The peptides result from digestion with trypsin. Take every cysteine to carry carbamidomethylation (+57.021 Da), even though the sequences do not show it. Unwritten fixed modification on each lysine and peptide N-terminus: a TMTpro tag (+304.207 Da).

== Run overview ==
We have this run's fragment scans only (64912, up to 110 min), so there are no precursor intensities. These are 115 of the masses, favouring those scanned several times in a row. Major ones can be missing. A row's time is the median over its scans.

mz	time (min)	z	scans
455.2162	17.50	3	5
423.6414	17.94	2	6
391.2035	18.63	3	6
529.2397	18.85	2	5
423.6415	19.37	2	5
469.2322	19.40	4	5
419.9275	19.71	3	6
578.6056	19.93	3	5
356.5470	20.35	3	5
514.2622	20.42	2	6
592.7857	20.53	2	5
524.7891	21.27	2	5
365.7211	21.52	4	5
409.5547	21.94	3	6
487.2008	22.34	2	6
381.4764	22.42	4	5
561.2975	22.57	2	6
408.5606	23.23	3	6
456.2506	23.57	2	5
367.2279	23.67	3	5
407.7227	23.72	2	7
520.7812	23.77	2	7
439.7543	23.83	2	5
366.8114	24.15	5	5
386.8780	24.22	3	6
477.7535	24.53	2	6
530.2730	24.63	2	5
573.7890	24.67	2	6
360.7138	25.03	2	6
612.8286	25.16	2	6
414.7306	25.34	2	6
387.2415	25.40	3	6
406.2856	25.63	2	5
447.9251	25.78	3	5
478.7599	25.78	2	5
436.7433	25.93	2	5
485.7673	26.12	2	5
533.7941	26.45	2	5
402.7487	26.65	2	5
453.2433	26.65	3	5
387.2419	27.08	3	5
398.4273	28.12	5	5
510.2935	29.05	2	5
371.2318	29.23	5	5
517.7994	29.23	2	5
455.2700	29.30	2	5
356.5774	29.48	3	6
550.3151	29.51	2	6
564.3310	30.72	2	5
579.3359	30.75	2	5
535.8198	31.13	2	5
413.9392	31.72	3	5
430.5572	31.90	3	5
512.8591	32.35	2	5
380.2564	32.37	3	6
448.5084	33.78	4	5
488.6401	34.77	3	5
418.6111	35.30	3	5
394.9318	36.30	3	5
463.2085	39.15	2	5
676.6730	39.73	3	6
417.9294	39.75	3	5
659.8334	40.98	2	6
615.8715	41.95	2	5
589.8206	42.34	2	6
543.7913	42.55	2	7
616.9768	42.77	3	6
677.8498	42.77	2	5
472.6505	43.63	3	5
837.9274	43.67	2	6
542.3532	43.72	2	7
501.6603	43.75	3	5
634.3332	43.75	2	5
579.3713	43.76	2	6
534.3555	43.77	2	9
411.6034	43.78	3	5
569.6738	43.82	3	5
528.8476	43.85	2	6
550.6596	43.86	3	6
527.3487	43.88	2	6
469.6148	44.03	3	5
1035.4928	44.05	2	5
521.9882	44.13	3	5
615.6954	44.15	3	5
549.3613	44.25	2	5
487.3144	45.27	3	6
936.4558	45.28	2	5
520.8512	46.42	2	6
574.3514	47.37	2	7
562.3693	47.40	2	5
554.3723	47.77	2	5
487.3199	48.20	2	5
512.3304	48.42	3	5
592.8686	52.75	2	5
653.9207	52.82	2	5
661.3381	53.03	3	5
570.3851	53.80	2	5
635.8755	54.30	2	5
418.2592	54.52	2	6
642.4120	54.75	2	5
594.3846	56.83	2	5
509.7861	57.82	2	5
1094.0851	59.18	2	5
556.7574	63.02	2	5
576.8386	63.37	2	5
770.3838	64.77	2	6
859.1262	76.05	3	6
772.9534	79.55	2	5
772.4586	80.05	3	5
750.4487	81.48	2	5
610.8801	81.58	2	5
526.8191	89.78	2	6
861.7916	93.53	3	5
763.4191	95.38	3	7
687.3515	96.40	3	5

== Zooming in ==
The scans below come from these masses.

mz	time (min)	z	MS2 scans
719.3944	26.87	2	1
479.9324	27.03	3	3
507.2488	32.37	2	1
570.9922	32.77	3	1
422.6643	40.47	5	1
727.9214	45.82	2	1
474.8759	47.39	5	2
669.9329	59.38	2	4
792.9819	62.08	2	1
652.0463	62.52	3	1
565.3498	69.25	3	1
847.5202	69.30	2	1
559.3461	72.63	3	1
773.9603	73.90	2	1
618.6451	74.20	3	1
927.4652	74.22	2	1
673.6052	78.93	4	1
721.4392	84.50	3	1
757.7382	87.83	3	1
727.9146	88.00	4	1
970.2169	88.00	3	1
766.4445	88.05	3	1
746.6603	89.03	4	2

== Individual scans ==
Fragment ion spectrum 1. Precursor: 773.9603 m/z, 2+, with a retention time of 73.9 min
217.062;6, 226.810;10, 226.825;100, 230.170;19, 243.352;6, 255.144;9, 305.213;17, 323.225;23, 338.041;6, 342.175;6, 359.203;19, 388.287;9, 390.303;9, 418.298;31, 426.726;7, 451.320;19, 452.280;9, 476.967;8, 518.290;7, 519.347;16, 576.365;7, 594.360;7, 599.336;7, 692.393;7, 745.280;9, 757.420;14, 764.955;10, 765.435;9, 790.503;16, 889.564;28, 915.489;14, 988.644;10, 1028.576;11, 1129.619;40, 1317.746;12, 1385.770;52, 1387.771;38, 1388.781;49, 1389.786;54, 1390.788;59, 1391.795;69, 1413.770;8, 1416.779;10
Possible identities:
* LTLSAVVAESPR: near certain
Ions assigned:
  255.144 y2-NH3
  305.213 whole tag
  342.175 y3-NH3
  359.203 y3
  390.303 a1
  418.298 b1
  519.347 b2
  757.420 y7
  764.955 precursor-H2O²⁺
  790.503 b5
  889.564 b6
  915.489 y9
  988.644 b7
  1028.576 y10
  1129.619 y11

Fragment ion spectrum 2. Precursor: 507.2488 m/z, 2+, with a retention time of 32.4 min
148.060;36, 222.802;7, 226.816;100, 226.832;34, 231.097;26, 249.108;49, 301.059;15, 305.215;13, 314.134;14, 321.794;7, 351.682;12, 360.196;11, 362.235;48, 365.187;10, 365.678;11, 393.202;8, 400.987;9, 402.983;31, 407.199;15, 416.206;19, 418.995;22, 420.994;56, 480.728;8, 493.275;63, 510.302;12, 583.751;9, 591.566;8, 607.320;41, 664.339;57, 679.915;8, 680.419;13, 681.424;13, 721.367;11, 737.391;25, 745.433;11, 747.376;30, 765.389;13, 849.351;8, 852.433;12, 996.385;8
Possible identities:
* GMNGTTE: near certain
Ions assigned:
  148.060 y1
  231.097 y2-H2O
  249.108 y2
  305.215 whole tag
  362.235 b1
  493.275 b2
  607.320 b3
  664.339 b4
  737.391 a5
  747.376 b5-H2O
  765.389 b5

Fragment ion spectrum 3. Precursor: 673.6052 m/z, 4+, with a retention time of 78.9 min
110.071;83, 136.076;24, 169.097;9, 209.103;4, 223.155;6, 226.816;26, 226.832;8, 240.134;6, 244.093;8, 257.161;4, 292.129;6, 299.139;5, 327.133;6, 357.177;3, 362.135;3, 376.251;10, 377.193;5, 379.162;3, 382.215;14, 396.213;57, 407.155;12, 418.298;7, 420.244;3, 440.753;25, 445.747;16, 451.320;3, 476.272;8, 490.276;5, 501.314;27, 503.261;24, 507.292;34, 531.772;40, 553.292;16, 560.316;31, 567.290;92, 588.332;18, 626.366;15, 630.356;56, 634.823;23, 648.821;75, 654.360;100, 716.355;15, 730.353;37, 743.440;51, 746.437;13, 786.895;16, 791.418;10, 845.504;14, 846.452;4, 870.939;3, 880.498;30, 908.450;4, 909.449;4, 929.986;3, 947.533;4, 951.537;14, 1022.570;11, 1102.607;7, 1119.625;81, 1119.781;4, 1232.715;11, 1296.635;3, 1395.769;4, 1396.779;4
Possible identities:
* AMFHVDGAYYLPAAHIEGAVVR: near certain
Ions assigned:
  110.071 Imm-H
  136.076 Imm-Y
  169.097 PA internal
  209.103 AH internal
  240.134 PAA internal
  244.093 DGA internal
  257.161 y2-NH3
  292.129 GAY internal
  299.139 YY-CO internal
  327.133 YY internal
  357.177 EGAV internal
  376.251 b1
  377.193 PAAH internal
  396.213 b4²⁺
  407.155 DGAY internal
  440.753 y8²⁺
  445.747 b5²⁺
  476.272 y9²⁺
  490.276 PAAHI internal
  501.314 y5
  503.261 b6²⁺
  507.292 b2
  531.772 b7²⁺
  560.316 y11²⁺
  567.290 b8²⁺
  626.366 a3
  630.356 y6
  648.821 b9²⁺
  654.360 b3
  730.353 b10²⁺
  743.440 y7
  786.895 b11²⁺
  791.418 b4
  870.939 b13²⁺
  880.498 y8
  951.537 y9
  1022.570 y10
  1102.607 y11-NH3
  1119.625 y11
  1232.715 y12
  1296.635 b9
  1395.769 y13
  1396.779 y13 iso1

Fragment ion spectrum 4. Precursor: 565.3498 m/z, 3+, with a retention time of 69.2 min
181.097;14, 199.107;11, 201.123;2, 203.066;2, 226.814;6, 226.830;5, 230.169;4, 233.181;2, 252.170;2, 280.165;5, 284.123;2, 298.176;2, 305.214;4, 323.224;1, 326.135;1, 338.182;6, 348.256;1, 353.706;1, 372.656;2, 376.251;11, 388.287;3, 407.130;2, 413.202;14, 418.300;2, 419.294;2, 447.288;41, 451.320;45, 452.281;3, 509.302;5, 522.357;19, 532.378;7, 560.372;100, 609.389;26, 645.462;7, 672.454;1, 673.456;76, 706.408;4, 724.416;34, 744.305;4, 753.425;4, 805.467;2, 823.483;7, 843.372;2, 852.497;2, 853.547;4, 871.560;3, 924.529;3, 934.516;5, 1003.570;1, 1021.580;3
Possible identities:
* AALIPTVDSAK: near certain
Ions assigned:
  181.097 PT-H2O internal
  199.107 PT internal
  201.123 TV internal
  203.066 DS internal
  280.165 PTV-H2O internal
  298.176 PTV internal
  305.214 whole tag
  348.256 a1
  353.706 y4-H2O²⁺
  376.251 b1
  413.202 PTVD internal
  419.294 a2
  447.288 b2
  451.320 y1
  522.357 y2
  532.378 a3
  560.372 b3
  609.389 y3
  645.462 a4
  673.456 b4
  706.408 y4-H2O
  724.416 y4
  805.467 y5-H2O
  823.483 y5
  853.547 b6-H2O
  871.560 b6
  924.529 y6
  1003.570 y7-H2O
  1021.580 y7

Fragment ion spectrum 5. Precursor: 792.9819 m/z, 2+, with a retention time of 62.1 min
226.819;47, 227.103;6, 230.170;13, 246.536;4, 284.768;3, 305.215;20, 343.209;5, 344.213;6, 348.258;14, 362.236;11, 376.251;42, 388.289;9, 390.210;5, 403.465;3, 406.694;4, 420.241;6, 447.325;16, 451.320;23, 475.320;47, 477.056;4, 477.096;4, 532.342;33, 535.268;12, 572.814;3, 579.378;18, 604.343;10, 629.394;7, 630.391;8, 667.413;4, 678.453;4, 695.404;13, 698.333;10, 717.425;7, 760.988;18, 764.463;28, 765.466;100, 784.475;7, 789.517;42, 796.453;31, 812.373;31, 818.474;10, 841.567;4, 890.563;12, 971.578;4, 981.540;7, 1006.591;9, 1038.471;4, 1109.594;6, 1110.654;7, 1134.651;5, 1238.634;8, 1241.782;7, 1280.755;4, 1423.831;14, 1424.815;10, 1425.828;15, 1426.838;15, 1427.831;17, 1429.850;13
Possible identities:
* GLGYTPIQK: near certain
Ions assigned:
  305.215 whole tag
  362.236 b1
  447.325 a2
  451.320 y1
  475.320 b2
  532.342 b3
  579.378 y2
  667.413 a4
  695.404 b4
  784.475 precursor-NH3²⁺
  789.517 y4
  796.453 b5
  890.563 y5
  1006.591 b7
  1110.654 y7
  1134.651 b8
Likely also present: DDYNPETEQYTLTISQR/3 at m/z 793.05, with y3 390.210, b2 535.268, y5 604.343, b3 698.333, y6 717.425, b4 812.373, y7 818.474, y8 981.540, b6 1038.471, y9 1109.594, y10 1238.634

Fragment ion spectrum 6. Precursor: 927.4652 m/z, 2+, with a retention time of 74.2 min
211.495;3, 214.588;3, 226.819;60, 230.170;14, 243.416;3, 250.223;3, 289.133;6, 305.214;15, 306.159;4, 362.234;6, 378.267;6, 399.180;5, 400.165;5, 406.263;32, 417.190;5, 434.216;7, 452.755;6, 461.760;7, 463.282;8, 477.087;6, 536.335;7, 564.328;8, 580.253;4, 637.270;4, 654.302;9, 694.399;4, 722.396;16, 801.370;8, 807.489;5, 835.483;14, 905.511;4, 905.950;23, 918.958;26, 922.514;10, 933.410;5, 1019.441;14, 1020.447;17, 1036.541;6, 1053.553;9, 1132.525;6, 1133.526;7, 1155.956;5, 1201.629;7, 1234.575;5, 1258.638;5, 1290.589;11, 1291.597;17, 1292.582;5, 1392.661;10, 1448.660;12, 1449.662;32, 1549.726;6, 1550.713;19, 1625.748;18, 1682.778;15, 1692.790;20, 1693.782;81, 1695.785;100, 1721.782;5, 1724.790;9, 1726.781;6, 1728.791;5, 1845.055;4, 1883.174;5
Possible identities:
* TGTGTISMFGYQMR: near certain
Ions assigned:
  289.133 y2-NH3
  305.214 whole tag
  306.159 y2
  378.267 a1
  406.263 b1
  417.190 y3-NH3
  434.216 y3
  463.282 b2
  536.335 a3
  564.328 b3
  580.253 y4-NH3
  637.270 y5-NH3
  654.302 y5
  694.399 a5
  722.396 b5
  801.370 y6
  807.489 a6
  835.483 b6
  918.958 precursor-NH3²⁺
  922.514 b7
  1019.441 y8
  1020.447 y8 iso1
  1053.553 b8
  1132.525 y9
  1133.526 y9 iso1
  1290.589 y11
  1291.597 y11 iso1
  1448.660 y13

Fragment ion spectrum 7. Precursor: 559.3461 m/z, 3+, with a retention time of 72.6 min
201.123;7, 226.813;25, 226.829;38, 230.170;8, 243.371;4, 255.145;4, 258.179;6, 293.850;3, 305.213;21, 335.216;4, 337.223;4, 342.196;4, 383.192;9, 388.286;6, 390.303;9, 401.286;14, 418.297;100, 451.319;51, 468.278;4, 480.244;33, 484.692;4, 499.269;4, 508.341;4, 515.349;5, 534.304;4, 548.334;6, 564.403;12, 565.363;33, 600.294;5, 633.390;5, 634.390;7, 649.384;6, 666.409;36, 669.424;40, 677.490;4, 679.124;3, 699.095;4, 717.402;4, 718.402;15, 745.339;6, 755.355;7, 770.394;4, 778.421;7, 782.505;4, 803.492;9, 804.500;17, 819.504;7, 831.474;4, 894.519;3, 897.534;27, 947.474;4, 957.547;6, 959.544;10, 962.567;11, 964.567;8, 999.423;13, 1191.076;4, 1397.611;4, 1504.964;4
Possible identities:
* LPPGIDITNK: near certain
Ions assigned:
  305.213 whole tag
  383.192 PGID internal
  390.303 a1
  418.297 b1
  451.319 y1
  480.244 PPGID internal
  515.349 b2
  548.334 y2-NH3
  565.363 y2
  649.384 y3-NH3
  666.409 y3
  669.424 b4
  782.505 b5
  894.519 y5
  897.534 b6

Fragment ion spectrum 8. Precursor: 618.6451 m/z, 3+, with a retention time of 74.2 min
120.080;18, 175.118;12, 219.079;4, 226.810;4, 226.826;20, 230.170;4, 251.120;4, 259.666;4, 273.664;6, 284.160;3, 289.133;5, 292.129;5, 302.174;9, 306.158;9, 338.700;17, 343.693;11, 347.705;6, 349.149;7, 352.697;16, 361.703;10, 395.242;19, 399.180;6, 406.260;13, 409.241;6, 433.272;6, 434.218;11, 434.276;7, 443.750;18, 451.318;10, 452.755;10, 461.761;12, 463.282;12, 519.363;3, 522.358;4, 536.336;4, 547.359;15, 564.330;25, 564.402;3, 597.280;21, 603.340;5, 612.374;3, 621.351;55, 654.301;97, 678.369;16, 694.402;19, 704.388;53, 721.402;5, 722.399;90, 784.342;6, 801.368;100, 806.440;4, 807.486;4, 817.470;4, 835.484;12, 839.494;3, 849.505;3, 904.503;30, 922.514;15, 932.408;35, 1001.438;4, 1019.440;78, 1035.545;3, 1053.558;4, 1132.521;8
The same neutral mass as scan 6, in a different charge state and at about the same time. Shared peaks include scan 6's b7, b8, y2, y3, y5, y6, y8 and y9.
Possible identities:
* TGTGTISMFGYQMR: near certain
Ions assigned:
  120.080 Imm-F
  175.118 y1
  219.079 SM internal
  289.133 y2-NH3
  292.129 YQ internal
  306.158 y2
  349.149 GYQ internal
  406.260 b1
  434.218 y3
  463.282 b2
  536.336 a3
  564.330 b3
  597.280 y4
  603.340 b4-H2O
  621.351 b4
  654.301 y5
  694.402 a5
  704.388 b5-H2O
  722.399 b5
  784.342 y6-NH3
  801.368 y6
  807.486 a6
  817.470 b6-H2O
  835.484 b6
  904.503 b7-H2O
  922.514 b7
  932.408 y7
  1001.438 y8-H2O
  1019.440 y8
  1035.545 b8-H2O
  1053.558 b8
  1132.521 y9

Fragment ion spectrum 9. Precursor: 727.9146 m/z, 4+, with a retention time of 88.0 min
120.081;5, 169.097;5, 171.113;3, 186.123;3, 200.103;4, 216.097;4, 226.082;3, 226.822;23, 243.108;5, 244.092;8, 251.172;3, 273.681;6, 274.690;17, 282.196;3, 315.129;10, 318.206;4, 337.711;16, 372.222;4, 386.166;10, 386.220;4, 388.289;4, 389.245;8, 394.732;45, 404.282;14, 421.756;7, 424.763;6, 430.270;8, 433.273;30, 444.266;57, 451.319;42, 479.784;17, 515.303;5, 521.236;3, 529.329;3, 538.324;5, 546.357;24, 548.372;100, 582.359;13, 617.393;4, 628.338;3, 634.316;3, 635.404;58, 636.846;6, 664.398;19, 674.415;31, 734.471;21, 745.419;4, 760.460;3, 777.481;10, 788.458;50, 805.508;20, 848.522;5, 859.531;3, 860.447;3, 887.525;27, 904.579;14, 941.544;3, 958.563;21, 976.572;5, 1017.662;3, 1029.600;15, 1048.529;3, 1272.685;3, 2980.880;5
Possible identities:
* QLQNVAAQDVSAFSQIVAVSPK: near certain
Ions assigned:
  120.081 Imm-F
  171.113 VA internal
  200.103 AQ internal
  216.097 SQ internal
  243.108 QN internal
  244.092 QD internal
  274.690 y2²⁺
  315.129 AQD internal
  318.206 y3²⁺
  386.166 AAQD internal
  433.273 b1
  451.319 y1
  529.329 b2-NH3
  546.357 b2
  548.372 y2
  617.393 y3-H2O
  635.404 y3
  674.415 b3
  734.471 y4
  760.460 a4
  788.458 b4
  805.508 y5
  859.531 a5
  887.525 b5
  904.579 y6
  941.544 b6-NH3
  958.563 b6
  1017.662 y7
  1029.600 b7
  1272.685 b9

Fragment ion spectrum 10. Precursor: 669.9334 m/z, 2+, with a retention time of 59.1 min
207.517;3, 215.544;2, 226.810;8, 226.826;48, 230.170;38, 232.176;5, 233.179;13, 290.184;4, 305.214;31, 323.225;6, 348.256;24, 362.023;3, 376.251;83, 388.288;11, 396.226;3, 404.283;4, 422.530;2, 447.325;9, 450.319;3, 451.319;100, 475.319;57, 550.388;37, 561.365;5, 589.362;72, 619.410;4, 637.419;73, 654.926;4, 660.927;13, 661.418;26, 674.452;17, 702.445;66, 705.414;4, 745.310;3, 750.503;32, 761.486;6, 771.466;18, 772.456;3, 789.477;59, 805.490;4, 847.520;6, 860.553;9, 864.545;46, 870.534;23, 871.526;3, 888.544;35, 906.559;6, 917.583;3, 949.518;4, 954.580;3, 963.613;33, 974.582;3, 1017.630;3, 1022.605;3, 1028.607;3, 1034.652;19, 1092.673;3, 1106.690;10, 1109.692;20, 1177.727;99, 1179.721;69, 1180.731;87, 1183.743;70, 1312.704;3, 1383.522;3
Possible identities:
* AVNLSVK: near certain
Ions assigned:
  305.214 whole tag
  348.256 a1
  376.251 b1
  447.325 a2
  451.319 y1
  475.319 b2
  550.388 y2
  561.365 a3
  589.362 b3
  619.410 y3-H2O
  637.419 y3
  660.927 precursor-H2O²⁺
  661.418 precursor-NH3²⁺
  674.452 a4
  702.445 b4
  750.503 y4
  761.486 a5
  771.466 b5-H2O
  772.456 b5-NH3
  789.477 b5
  847.520 y5-NH3
  860.553 a6
  864.545 y5
  870.534 b6-H2O
  871.526 b6-NH3
  888.544 b6
  963.613 y6

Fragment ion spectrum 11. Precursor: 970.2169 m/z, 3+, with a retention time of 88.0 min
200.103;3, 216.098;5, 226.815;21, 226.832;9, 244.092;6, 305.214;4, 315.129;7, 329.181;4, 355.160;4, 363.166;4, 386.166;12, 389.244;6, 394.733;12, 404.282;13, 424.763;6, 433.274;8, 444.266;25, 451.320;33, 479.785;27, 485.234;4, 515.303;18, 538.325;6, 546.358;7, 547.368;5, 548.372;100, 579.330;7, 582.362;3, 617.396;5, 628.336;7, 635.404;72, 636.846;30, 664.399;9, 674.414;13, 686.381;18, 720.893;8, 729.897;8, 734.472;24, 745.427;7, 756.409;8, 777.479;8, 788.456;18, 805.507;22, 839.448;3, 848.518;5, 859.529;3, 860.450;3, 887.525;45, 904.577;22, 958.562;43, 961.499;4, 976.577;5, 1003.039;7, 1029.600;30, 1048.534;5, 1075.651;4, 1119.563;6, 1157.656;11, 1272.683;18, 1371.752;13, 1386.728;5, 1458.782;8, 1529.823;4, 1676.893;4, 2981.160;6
The same neutral mass as scan 9, at another charge and at about the same time. The peaks in common include scan 9's b7, b9, y1, y2, y3, y4, y5 and y6.
Possible identities:
* QLQNVAAQDVSAFSQIVAVSPK: near certain
Ions assigned:
  200.103 AQ internal
  216.098 SQ internal
  244.092 QD internal
  305.214 whole tag
  315.129 AQD internal
  329.181 SQI internal
  363.166 FSQ internal
  386.166 AAQD internal
  433.274 b1
  451.320 y1
  546.358 b2
  548.372 y2
  617.396 y3-H2O
  635.404 y3
  674.414 b3
  734.472 y4
  788.456 b4
  805.507 y5
  859.529 a5
  887.525 b5
  904.577 y6
  958.562 b6
  1003.039 y17-NH3²⁺
  1029.600 b7
  1157.656 b8
  1272.683 b9
  1371.752 b10
  1458.782 b11
  1529.823 b12
  1676.893 b13

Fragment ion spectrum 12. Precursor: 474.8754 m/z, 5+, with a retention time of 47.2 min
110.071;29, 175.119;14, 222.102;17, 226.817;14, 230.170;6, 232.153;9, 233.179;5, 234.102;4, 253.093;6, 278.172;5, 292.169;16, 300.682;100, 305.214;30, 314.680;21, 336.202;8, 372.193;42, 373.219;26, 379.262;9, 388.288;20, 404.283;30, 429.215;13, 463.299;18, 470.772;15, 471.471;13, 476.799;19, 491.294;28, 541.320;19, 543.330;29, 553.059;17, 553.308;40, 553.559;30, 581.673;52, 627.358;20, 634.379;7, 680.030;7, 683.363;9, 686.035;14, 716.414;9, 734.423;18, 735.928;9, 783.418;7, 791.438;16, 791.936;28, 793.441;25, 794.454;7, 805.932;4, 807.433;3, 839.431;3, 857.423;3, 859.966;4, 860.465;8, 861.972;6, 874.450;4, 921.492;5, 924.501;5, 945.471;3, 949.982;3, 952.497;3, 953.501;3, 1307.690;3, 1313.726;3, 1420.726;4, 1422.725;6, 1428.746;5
Possible identities:
* WHDNKEFKPTR: near certain
Ions assigned:
  110.071 Imm-H
  175.119 y1
  305.214 whole tag
  314.680 b2²⁺
  372.193 b3²⁺
  373.219 y3
  429.215 b4²⁺
  463.299 a1
  471.471 precursor-NH3⁵⁺
  476.799 y5²⁺
  491.294 b1
  541.320 y6²⁺
  543.330 y8³⁺
  581.673 y9³⁺
  627.358 y10³⁺
  783.418 b7²⁺
  857.423 b4

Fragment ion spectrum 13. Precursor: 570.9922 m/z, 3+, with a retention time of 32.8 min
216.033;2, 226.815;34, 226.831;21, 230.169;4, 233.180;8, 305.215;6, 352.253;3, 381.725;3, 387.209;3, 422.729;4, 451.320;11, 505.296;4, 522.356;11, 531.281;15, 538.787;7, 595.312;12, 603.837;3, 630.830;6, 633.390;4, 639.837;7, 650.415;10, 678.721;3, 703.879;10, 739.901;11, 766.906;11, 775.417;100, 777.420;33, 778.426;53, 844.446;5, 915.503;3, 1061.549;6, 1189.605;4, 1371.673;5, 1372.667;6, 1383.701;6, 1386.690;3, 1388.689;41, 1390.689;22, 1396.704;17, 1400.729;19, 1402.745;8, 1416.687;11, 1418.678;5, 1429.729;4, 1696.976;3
Possible identities:
* AEREAAEQAK: very likely
Ions assigned:
  305.215 whole tag
  381.725 y4-NH3²⁺
  387.209 b4-NH3²⁺
  422.729 b5-NH3²⁺
  451.320 y1
  505.296 b2
  522.356 y2
  531.281 b7²⁺
  595.312 b8²⁺
  603.837 y8²⁺
  630.830 b9²⁺
  633.390 a3
  650.415 y3
  844.446 b5-NH3
  1061.549 b7
  1189.605 b8

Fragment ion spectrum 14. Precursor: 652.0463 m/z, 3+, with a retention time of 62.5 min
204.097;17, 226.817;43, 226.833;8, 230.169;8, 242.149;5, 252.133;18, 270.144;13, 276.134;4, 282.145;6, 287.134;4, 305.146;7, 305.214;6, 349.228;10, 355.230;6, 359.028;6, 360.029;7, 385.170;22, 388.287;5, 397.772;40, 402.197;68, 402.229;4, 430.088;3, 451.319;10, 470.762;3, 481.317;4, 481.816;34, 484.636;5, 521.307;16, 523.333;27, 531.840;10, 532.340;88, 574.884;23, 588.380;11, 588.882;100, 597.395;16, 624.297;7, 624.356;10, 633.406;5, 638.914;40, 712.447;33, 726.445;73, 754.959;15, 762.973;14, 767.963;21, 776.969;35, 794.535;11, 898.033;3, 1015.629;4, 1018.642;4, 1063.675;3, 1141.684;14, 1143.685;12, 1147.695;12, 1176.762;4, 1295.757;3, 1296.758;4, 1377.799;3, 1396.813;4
Possible identities:
* GKPATLQFTPTAN: near certain
Ions assigned:
  204.097 y2
  242.149 LQ internal
  252.133 PAT-H2O internal
  270.144 PAT internal
  276.134 QF internal
  287.134 y3-H2O
  305.146 y3
  305.214 whole tag
  385.170 y4-NH3
  397.772 b2²⁺
  402.197 y4
  481.816 b4²⁺
  523.333 b5-H2O²⁺
  532.340 b5²⁺
  588.882 b6²⁺
  726.445 b8²⁺
  767.963 b9-H2O²⁺
  776.969 b9²⁺
  794.535 b2
  1063.675 b5
  1176.762 b6

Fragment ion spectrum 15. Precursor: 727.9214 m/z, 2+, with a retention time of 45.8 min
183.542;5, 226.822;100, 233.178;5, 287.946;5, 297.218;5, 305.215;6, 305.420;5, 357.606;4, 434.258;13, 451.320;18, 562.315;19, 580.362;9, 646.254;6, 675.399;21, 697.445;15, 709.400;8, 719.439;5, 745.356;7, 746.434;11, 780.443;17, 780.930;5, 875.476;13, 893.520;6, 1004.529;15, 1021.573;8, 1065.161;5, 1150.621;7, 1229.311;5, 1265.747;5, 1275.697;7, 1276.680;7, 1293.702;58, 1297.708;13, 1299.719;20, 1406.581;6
Possible identities:
* EQLAEEK: near certain
Ions assigned:
  305.215 whole tag
  434.258 b1
  451.320 y1
  562.315 b2
  580.362 y2
  675.399 b3
  709.400 y3
  746.434 b4
  780.443 y4
  875.476 b5
  893.520 y5
  1004.529 b6
  1021.573 y6

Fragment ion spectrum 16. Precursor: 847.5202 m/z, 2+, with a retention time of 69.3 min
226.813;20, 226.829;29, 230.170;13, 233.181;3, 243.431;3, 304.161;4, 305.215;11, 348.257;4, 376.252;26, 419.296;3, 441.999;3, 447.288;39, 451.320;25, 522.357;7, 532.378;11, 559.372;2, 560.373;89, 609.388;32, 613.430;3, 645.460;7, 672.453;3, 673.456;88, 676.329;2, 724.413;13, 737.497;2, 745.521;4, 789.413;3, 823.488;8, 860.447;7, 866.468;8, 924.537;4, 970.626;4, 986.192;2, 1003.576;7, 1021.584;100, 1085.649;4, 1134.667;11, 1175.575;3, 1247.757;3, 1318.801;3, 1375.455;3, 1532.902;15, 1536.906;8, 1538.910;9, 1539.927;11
The same neutral mass as scan 4, in a different charge state and at about the same time. The peaks in common include that scan's b4, y1, y2, y3, y4, y5, y6 and y7.
Possible identities:
* AALIPTVDSAK: near certain
Ions assigned:
  305.215 whole tag
  348.257 a1
  376.252 b1
  419.296 a2
  447.288 b2
  451.320 y1
  522.357 y2
  532.378 a3
  560.373 b3
  609.388 y3
  645.460 a4
  673.456 b4
  724.413 y4
  823.488 y5
  924.537 y6
  970.626 b7
  1003.576 y7-H2O
  1021.584 y7
  1085.649 b8
  1134.667 y8
  1247.757 y9
  1318.801 y10

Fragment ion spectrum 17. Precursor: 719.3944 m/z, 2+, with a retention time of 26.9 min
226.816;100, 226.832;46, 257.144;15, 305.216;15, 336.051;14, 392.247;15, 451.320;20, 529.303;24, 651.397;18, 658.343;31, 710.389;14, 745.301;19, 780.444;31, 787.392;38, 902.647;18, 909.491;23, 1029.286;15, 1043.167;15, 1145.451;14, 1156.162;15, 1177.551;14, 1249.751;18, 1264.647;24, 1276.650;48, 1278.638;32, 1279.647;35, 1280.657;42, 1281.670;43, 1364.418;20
Possible identities:
* SHEEAEK: near certain
Ions assigned:
  305.216 whole tag
  392.247 b1
  451.320 y1
  529.303 b2
  651.397 y3
  658.343 b3
  710.389 precursor-H2O²⁺
  780.444 y4
  787.392 b4
  909.491 y5

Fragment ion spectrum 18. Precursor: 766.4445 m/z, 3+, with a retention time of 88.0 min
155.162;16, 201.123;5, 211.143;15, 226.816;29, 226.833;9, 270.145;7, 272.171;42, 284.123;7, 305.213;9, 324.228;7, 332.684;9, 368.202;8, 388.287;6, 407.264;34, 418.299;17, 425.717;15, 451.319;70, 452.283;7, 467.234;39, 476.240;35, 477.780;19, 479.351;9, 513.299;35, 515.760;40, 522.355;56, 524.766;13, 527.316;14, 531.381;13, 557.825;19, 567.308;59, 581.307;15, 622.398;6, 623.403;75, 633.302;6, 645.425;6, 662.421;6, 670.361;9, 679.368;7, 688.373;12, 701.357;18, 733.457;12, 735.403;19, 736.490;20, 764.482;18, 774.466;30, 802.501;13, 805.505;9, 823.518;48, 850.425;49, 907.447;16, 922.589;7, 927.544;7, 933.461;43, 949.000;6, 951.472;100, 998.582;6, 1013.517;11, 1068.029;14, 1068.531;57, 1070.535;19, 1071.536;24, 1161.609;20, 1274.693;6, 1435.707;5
Possible identities:
* FDPADTPILTVSLTAK: near certain
Ions assigned:
  201.123 TV internal
  211.143 PI internal
  284.123 DPA internal
  305.213 whole tag
  324.228 PIL internal
  451.319 y1
  452.283 b1
  522.355 y2
  567.308 b2
  623.403 y3
  735.403 b4
  736.490 y4
  805.505 y5-H2O
  823.518 y5
  850.425 b5
  922.589 y6
  933.461 b6-H2O
  951.472 b6
  1161.609 b8
  1274.693 b9

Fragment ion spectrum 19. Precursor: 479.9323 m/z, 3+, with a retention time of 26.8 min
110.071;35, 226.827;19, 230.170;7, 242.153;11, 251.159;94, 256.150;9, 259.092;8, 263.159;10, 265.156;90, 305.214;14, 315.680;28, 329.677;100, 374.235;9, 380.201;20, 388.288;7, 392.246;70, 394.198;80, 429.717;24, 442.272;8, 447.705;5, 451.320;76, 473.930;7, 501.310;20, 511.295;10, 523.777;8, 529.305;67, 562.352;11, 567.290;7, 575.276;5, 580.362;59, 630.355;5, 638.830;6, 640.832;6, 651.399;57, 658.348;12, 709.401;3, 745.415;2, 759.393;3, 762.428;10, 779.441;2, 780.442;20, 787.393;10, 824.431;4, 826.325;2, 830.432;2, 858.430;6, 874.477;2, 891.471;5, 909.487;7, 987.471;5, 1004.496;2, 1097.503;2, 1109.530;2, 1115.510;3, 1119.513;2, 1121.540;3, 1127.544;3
The same neutral mass as scan 17, at another charge and at about the same time. Shared peaks include that scan's b1, b2, b3, b4, y1, y3, y4 and y5.
Possible identities:
* SHEEAEK: near certain
Ions assigned:
  110.071 Imm-H
  256.150 b2-H2O²⁺
  259.092 EE internal
  265.156 b2²⁺
  305.214 whole tag
  329.677 b3²⁺
  392.246 b1
  394.198 b4²⁺
  429.717 b5²⁺
  451.320 y1
  473.930 precursor-H2O³⁺
  501.310 a2
  511.295 b2-H2O
  523.777 y6²⁺
  529.305 b2
  562.352 y2-H2O
  580.362 y2
  630.355 a3
  651.399 y3
  658.348 b3
  759.393 a4
  762.428 y4-H2O
  780.442 y4
  787.393 b4
  830.432 a5
  858.430 b5
  891.471 y5-H2O
  909.487 y5
  987.471 b6

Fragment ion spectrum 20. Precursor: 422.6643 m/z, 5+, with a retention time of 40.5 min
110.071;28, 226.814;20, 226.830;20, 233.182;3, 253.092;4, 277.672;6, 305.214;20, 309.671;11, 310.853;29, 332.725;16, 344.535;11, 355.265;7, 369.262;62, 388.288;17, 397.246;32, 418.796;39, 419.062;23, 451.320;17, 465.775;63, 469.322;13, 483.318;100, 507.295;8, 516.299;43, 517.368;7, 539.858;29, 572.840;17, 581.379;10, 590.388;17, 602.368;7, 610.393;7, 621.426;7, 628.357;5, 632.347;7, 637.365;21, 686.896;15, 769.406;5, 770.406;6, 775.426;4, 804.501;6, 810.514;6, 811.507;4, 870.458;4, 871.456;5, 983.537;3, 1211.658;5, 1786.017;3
Possible identities:
* KVELTHEGKR: near certain
Ions assigned:
  110.071 Imm-H
  305.214 whole tag
  310.853 y5³⁺
  332.725 y3²⁺
  344.535 y6³⁺
  369.262 b1²⁺
  397.246 y4²⁺
  418.796 b2²⁺
  419.062 precursor-H2O⁵⁺
  465.775 y5²⁺
  483.318 b3²⁺
  507.295 y6-H2O²⁺
  516.299 y6²⁺
  539.858 b4²⁺
  572.840 y7²⁺
  581.379 b5-H2O²⁺
  590.388 b5²⁺
  628.357 y8-H2O²⁺
  637.365 y8²⁺
  686.896 y9²⁺

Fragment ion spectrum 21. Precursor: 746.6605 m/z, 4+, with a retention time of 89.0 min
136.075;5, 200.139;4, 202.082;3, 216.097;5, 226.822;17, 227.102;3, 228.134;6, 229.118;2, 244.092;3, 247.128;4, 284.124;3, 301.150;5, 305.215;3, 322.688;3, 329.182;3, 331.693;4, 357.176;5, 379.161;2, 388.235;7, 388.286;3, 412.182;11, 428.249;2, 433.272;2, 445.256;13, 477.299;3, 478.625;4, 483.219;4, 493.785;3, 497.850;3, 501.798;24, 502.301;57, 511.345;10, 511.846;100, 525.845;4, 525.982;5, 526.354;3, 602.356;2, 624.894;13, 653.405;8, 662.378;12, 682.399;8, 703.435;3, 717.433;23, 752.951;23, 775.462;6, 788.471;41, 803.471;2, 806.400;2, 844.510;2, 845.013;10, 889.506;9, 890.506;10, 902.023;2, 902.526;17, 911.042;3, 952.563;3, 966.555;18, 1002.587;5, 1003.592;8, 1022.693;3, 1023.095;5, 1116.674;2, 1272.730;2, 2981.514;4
Possible identities:
* ATLKPEGQAALDQLYSQLSNLD: near certain
Ions assigned:
  136.075 Imm-Y
  200.139 NL-CO internal
  202.082 SN internal
  216.097 SQ internal
  227.102 PE internal
  228.134 NL internal
  229.118 y2-H2O
  244.092 DQ internal
  247.128 y2
  284.124 PEG internal
  305.215 whole tag
  329.182 SQL internal
  357.176 LDQ internal
  379.161 YSQ internal
  412.182 PEGQ internal
  428.249 LSNL internal
  477.299 b2
  483.219 PEGQA internal
  511.846 b4²⁺
  624.894 b6²⁺
  653.405 b7²⁺
  717.433 b8²⁺
  752.951 b9²⁺
  788.471 b10²⁺
  845.013 b11²⁺
  902.526 b12²⁺
  966.555 b13²⁺
  1022.693 b4
  1023.095 b14²⁺

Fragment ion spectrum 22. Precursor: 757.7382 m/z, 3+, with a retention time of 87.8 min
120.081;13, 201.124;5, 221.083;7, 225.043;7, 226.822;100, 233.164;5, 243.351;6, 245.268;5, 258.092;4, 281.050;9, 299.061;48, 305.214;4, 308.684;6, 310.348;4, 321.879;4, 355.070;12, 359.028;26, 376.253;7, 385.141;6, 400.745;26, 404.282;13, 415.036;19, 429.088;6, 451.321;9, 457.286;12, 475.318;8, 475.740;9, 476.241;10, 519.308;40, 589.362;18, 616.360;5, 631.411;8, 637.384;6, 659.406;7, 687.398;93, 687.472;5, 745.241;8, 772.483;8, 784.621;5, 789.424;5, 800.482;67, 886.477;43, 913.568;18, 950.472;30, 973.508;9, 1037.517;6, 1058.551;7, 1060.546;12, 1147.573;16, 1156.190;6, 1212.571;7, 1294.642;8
Possible identities:
* VDPAILFSSSPGEM[+15.9949]FVVR: very likely
Ions assigned:
  120.081 Imm-F
  305.214 whole tag
  404.282 b1
  475.740 y8²⁺
  476.241 y8²⁺ iso1
  519.308 b2
  616.360 b3
  659.406 a4
  687.398 b4
  772.483 a5
  789.424 y7-CH4SO
  800.482 b5
  886.477 y8-CH4SO
  913.568 b6
  950.472 y8
  973.508 y9-CH4SO
  1060.546 y10-CH4SO
  1147.573 y11-CH4SO
  1294.642 y12-CH4SO

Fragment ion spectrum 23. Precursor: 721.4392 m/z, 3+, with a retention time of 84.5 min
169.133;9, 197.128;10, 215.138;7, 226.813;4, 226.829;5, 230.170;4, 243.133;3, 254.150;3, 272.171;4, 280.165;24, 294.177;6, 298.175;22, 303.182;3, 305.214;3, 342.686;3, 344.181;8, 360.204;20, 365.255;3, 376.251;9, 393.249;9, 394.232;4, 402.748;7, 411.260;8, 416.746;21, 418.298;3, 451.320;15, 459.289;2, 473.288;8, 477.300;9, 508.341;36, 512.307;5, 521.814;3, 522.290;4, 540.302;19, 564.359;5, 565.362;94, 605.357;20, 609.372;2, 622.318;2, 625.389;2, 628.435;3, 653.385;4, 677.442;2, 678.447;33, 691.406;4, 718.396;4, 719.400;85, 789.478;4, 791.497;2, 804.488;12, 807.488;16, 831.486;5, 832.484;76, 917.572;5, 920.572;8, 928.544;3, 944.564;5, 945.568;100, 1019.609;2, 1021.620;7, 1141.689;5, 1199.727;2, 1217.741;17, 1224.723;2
Possible identities:
* ATQNIIPVTLELGGK: near certain
Ions assigned:
  169.133 PV-CO internal
  197.128 PV internal
  215.138 TL internal
  243.133 LE internal
  280.165 PVT-H2O internal
  298.175 PVT internal
  305.214 whole tag
  344.181 TLE internal
  376.251 b1
  411.260 IPVT internal
  451.320 y1
  459.289 b2-H2O
  477.300 b2
  508.341 y2
  540.302 PVTLE internal
  565.362 y3
  605.357 b3
  609.372 y9²⁺
  653.385 PVTLEL internal
  678.447 y4
  691.406 a4
  719.400 b4
  789.478 y5-H2O
  804.488 a5
  807.488 y5
  832.484 b5
  917.572 a6
  920.572 y6
  928.544 b6-NH3
  945.568 b6
  1021.620 y7
  1141.689 b8
  1199.727 y9-H2O
  1217.741 y9
  1224.723 b9-H2O

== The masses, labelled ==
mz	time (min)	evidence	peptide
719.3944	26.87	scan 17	SHEEAEK
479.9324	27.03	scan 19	SHEEAEK
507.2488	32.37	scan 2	GMNGTTE
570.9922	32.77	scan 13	AEREAAEQAK
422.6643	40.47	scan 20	KVELTHEGKR
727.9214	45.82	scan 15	EQLAEEK
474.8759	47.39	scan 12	WHDNKEFKPTR
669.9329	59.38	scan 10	AVNLSVK
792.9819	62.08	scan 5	GLGYTPIQK
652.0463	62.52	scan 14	GKPATLQFTPTAN
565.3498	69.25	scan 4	AALIPTVDSAK
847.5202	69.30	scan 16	AALIPTVDSAK
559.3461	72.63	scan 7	LPPGIDITNK
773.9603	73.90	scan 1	LTLSAVVAESPR
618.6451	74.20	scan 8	TGTGTISMFGYQMR
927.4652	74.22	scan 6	TGTGTISMFGYQMR
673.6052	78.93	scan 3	AMFHVDGAYYLPAAHIEGAVVR
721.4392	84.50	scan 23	ATQNIIPVTLELGGK
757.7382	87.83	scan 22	VDPAILFSSSPGEM[+15.9949]FVVR
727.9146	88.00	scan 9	QLQNVAAQDVSAFSQIVAVSPK
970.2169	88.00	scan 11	QLQNVAAQDVSAFSQIVAVSPK
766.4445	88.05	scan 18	FDPADTPILTVSLTAK
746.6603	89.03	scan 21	ATLKPEGQAALDQLYSQLSNLD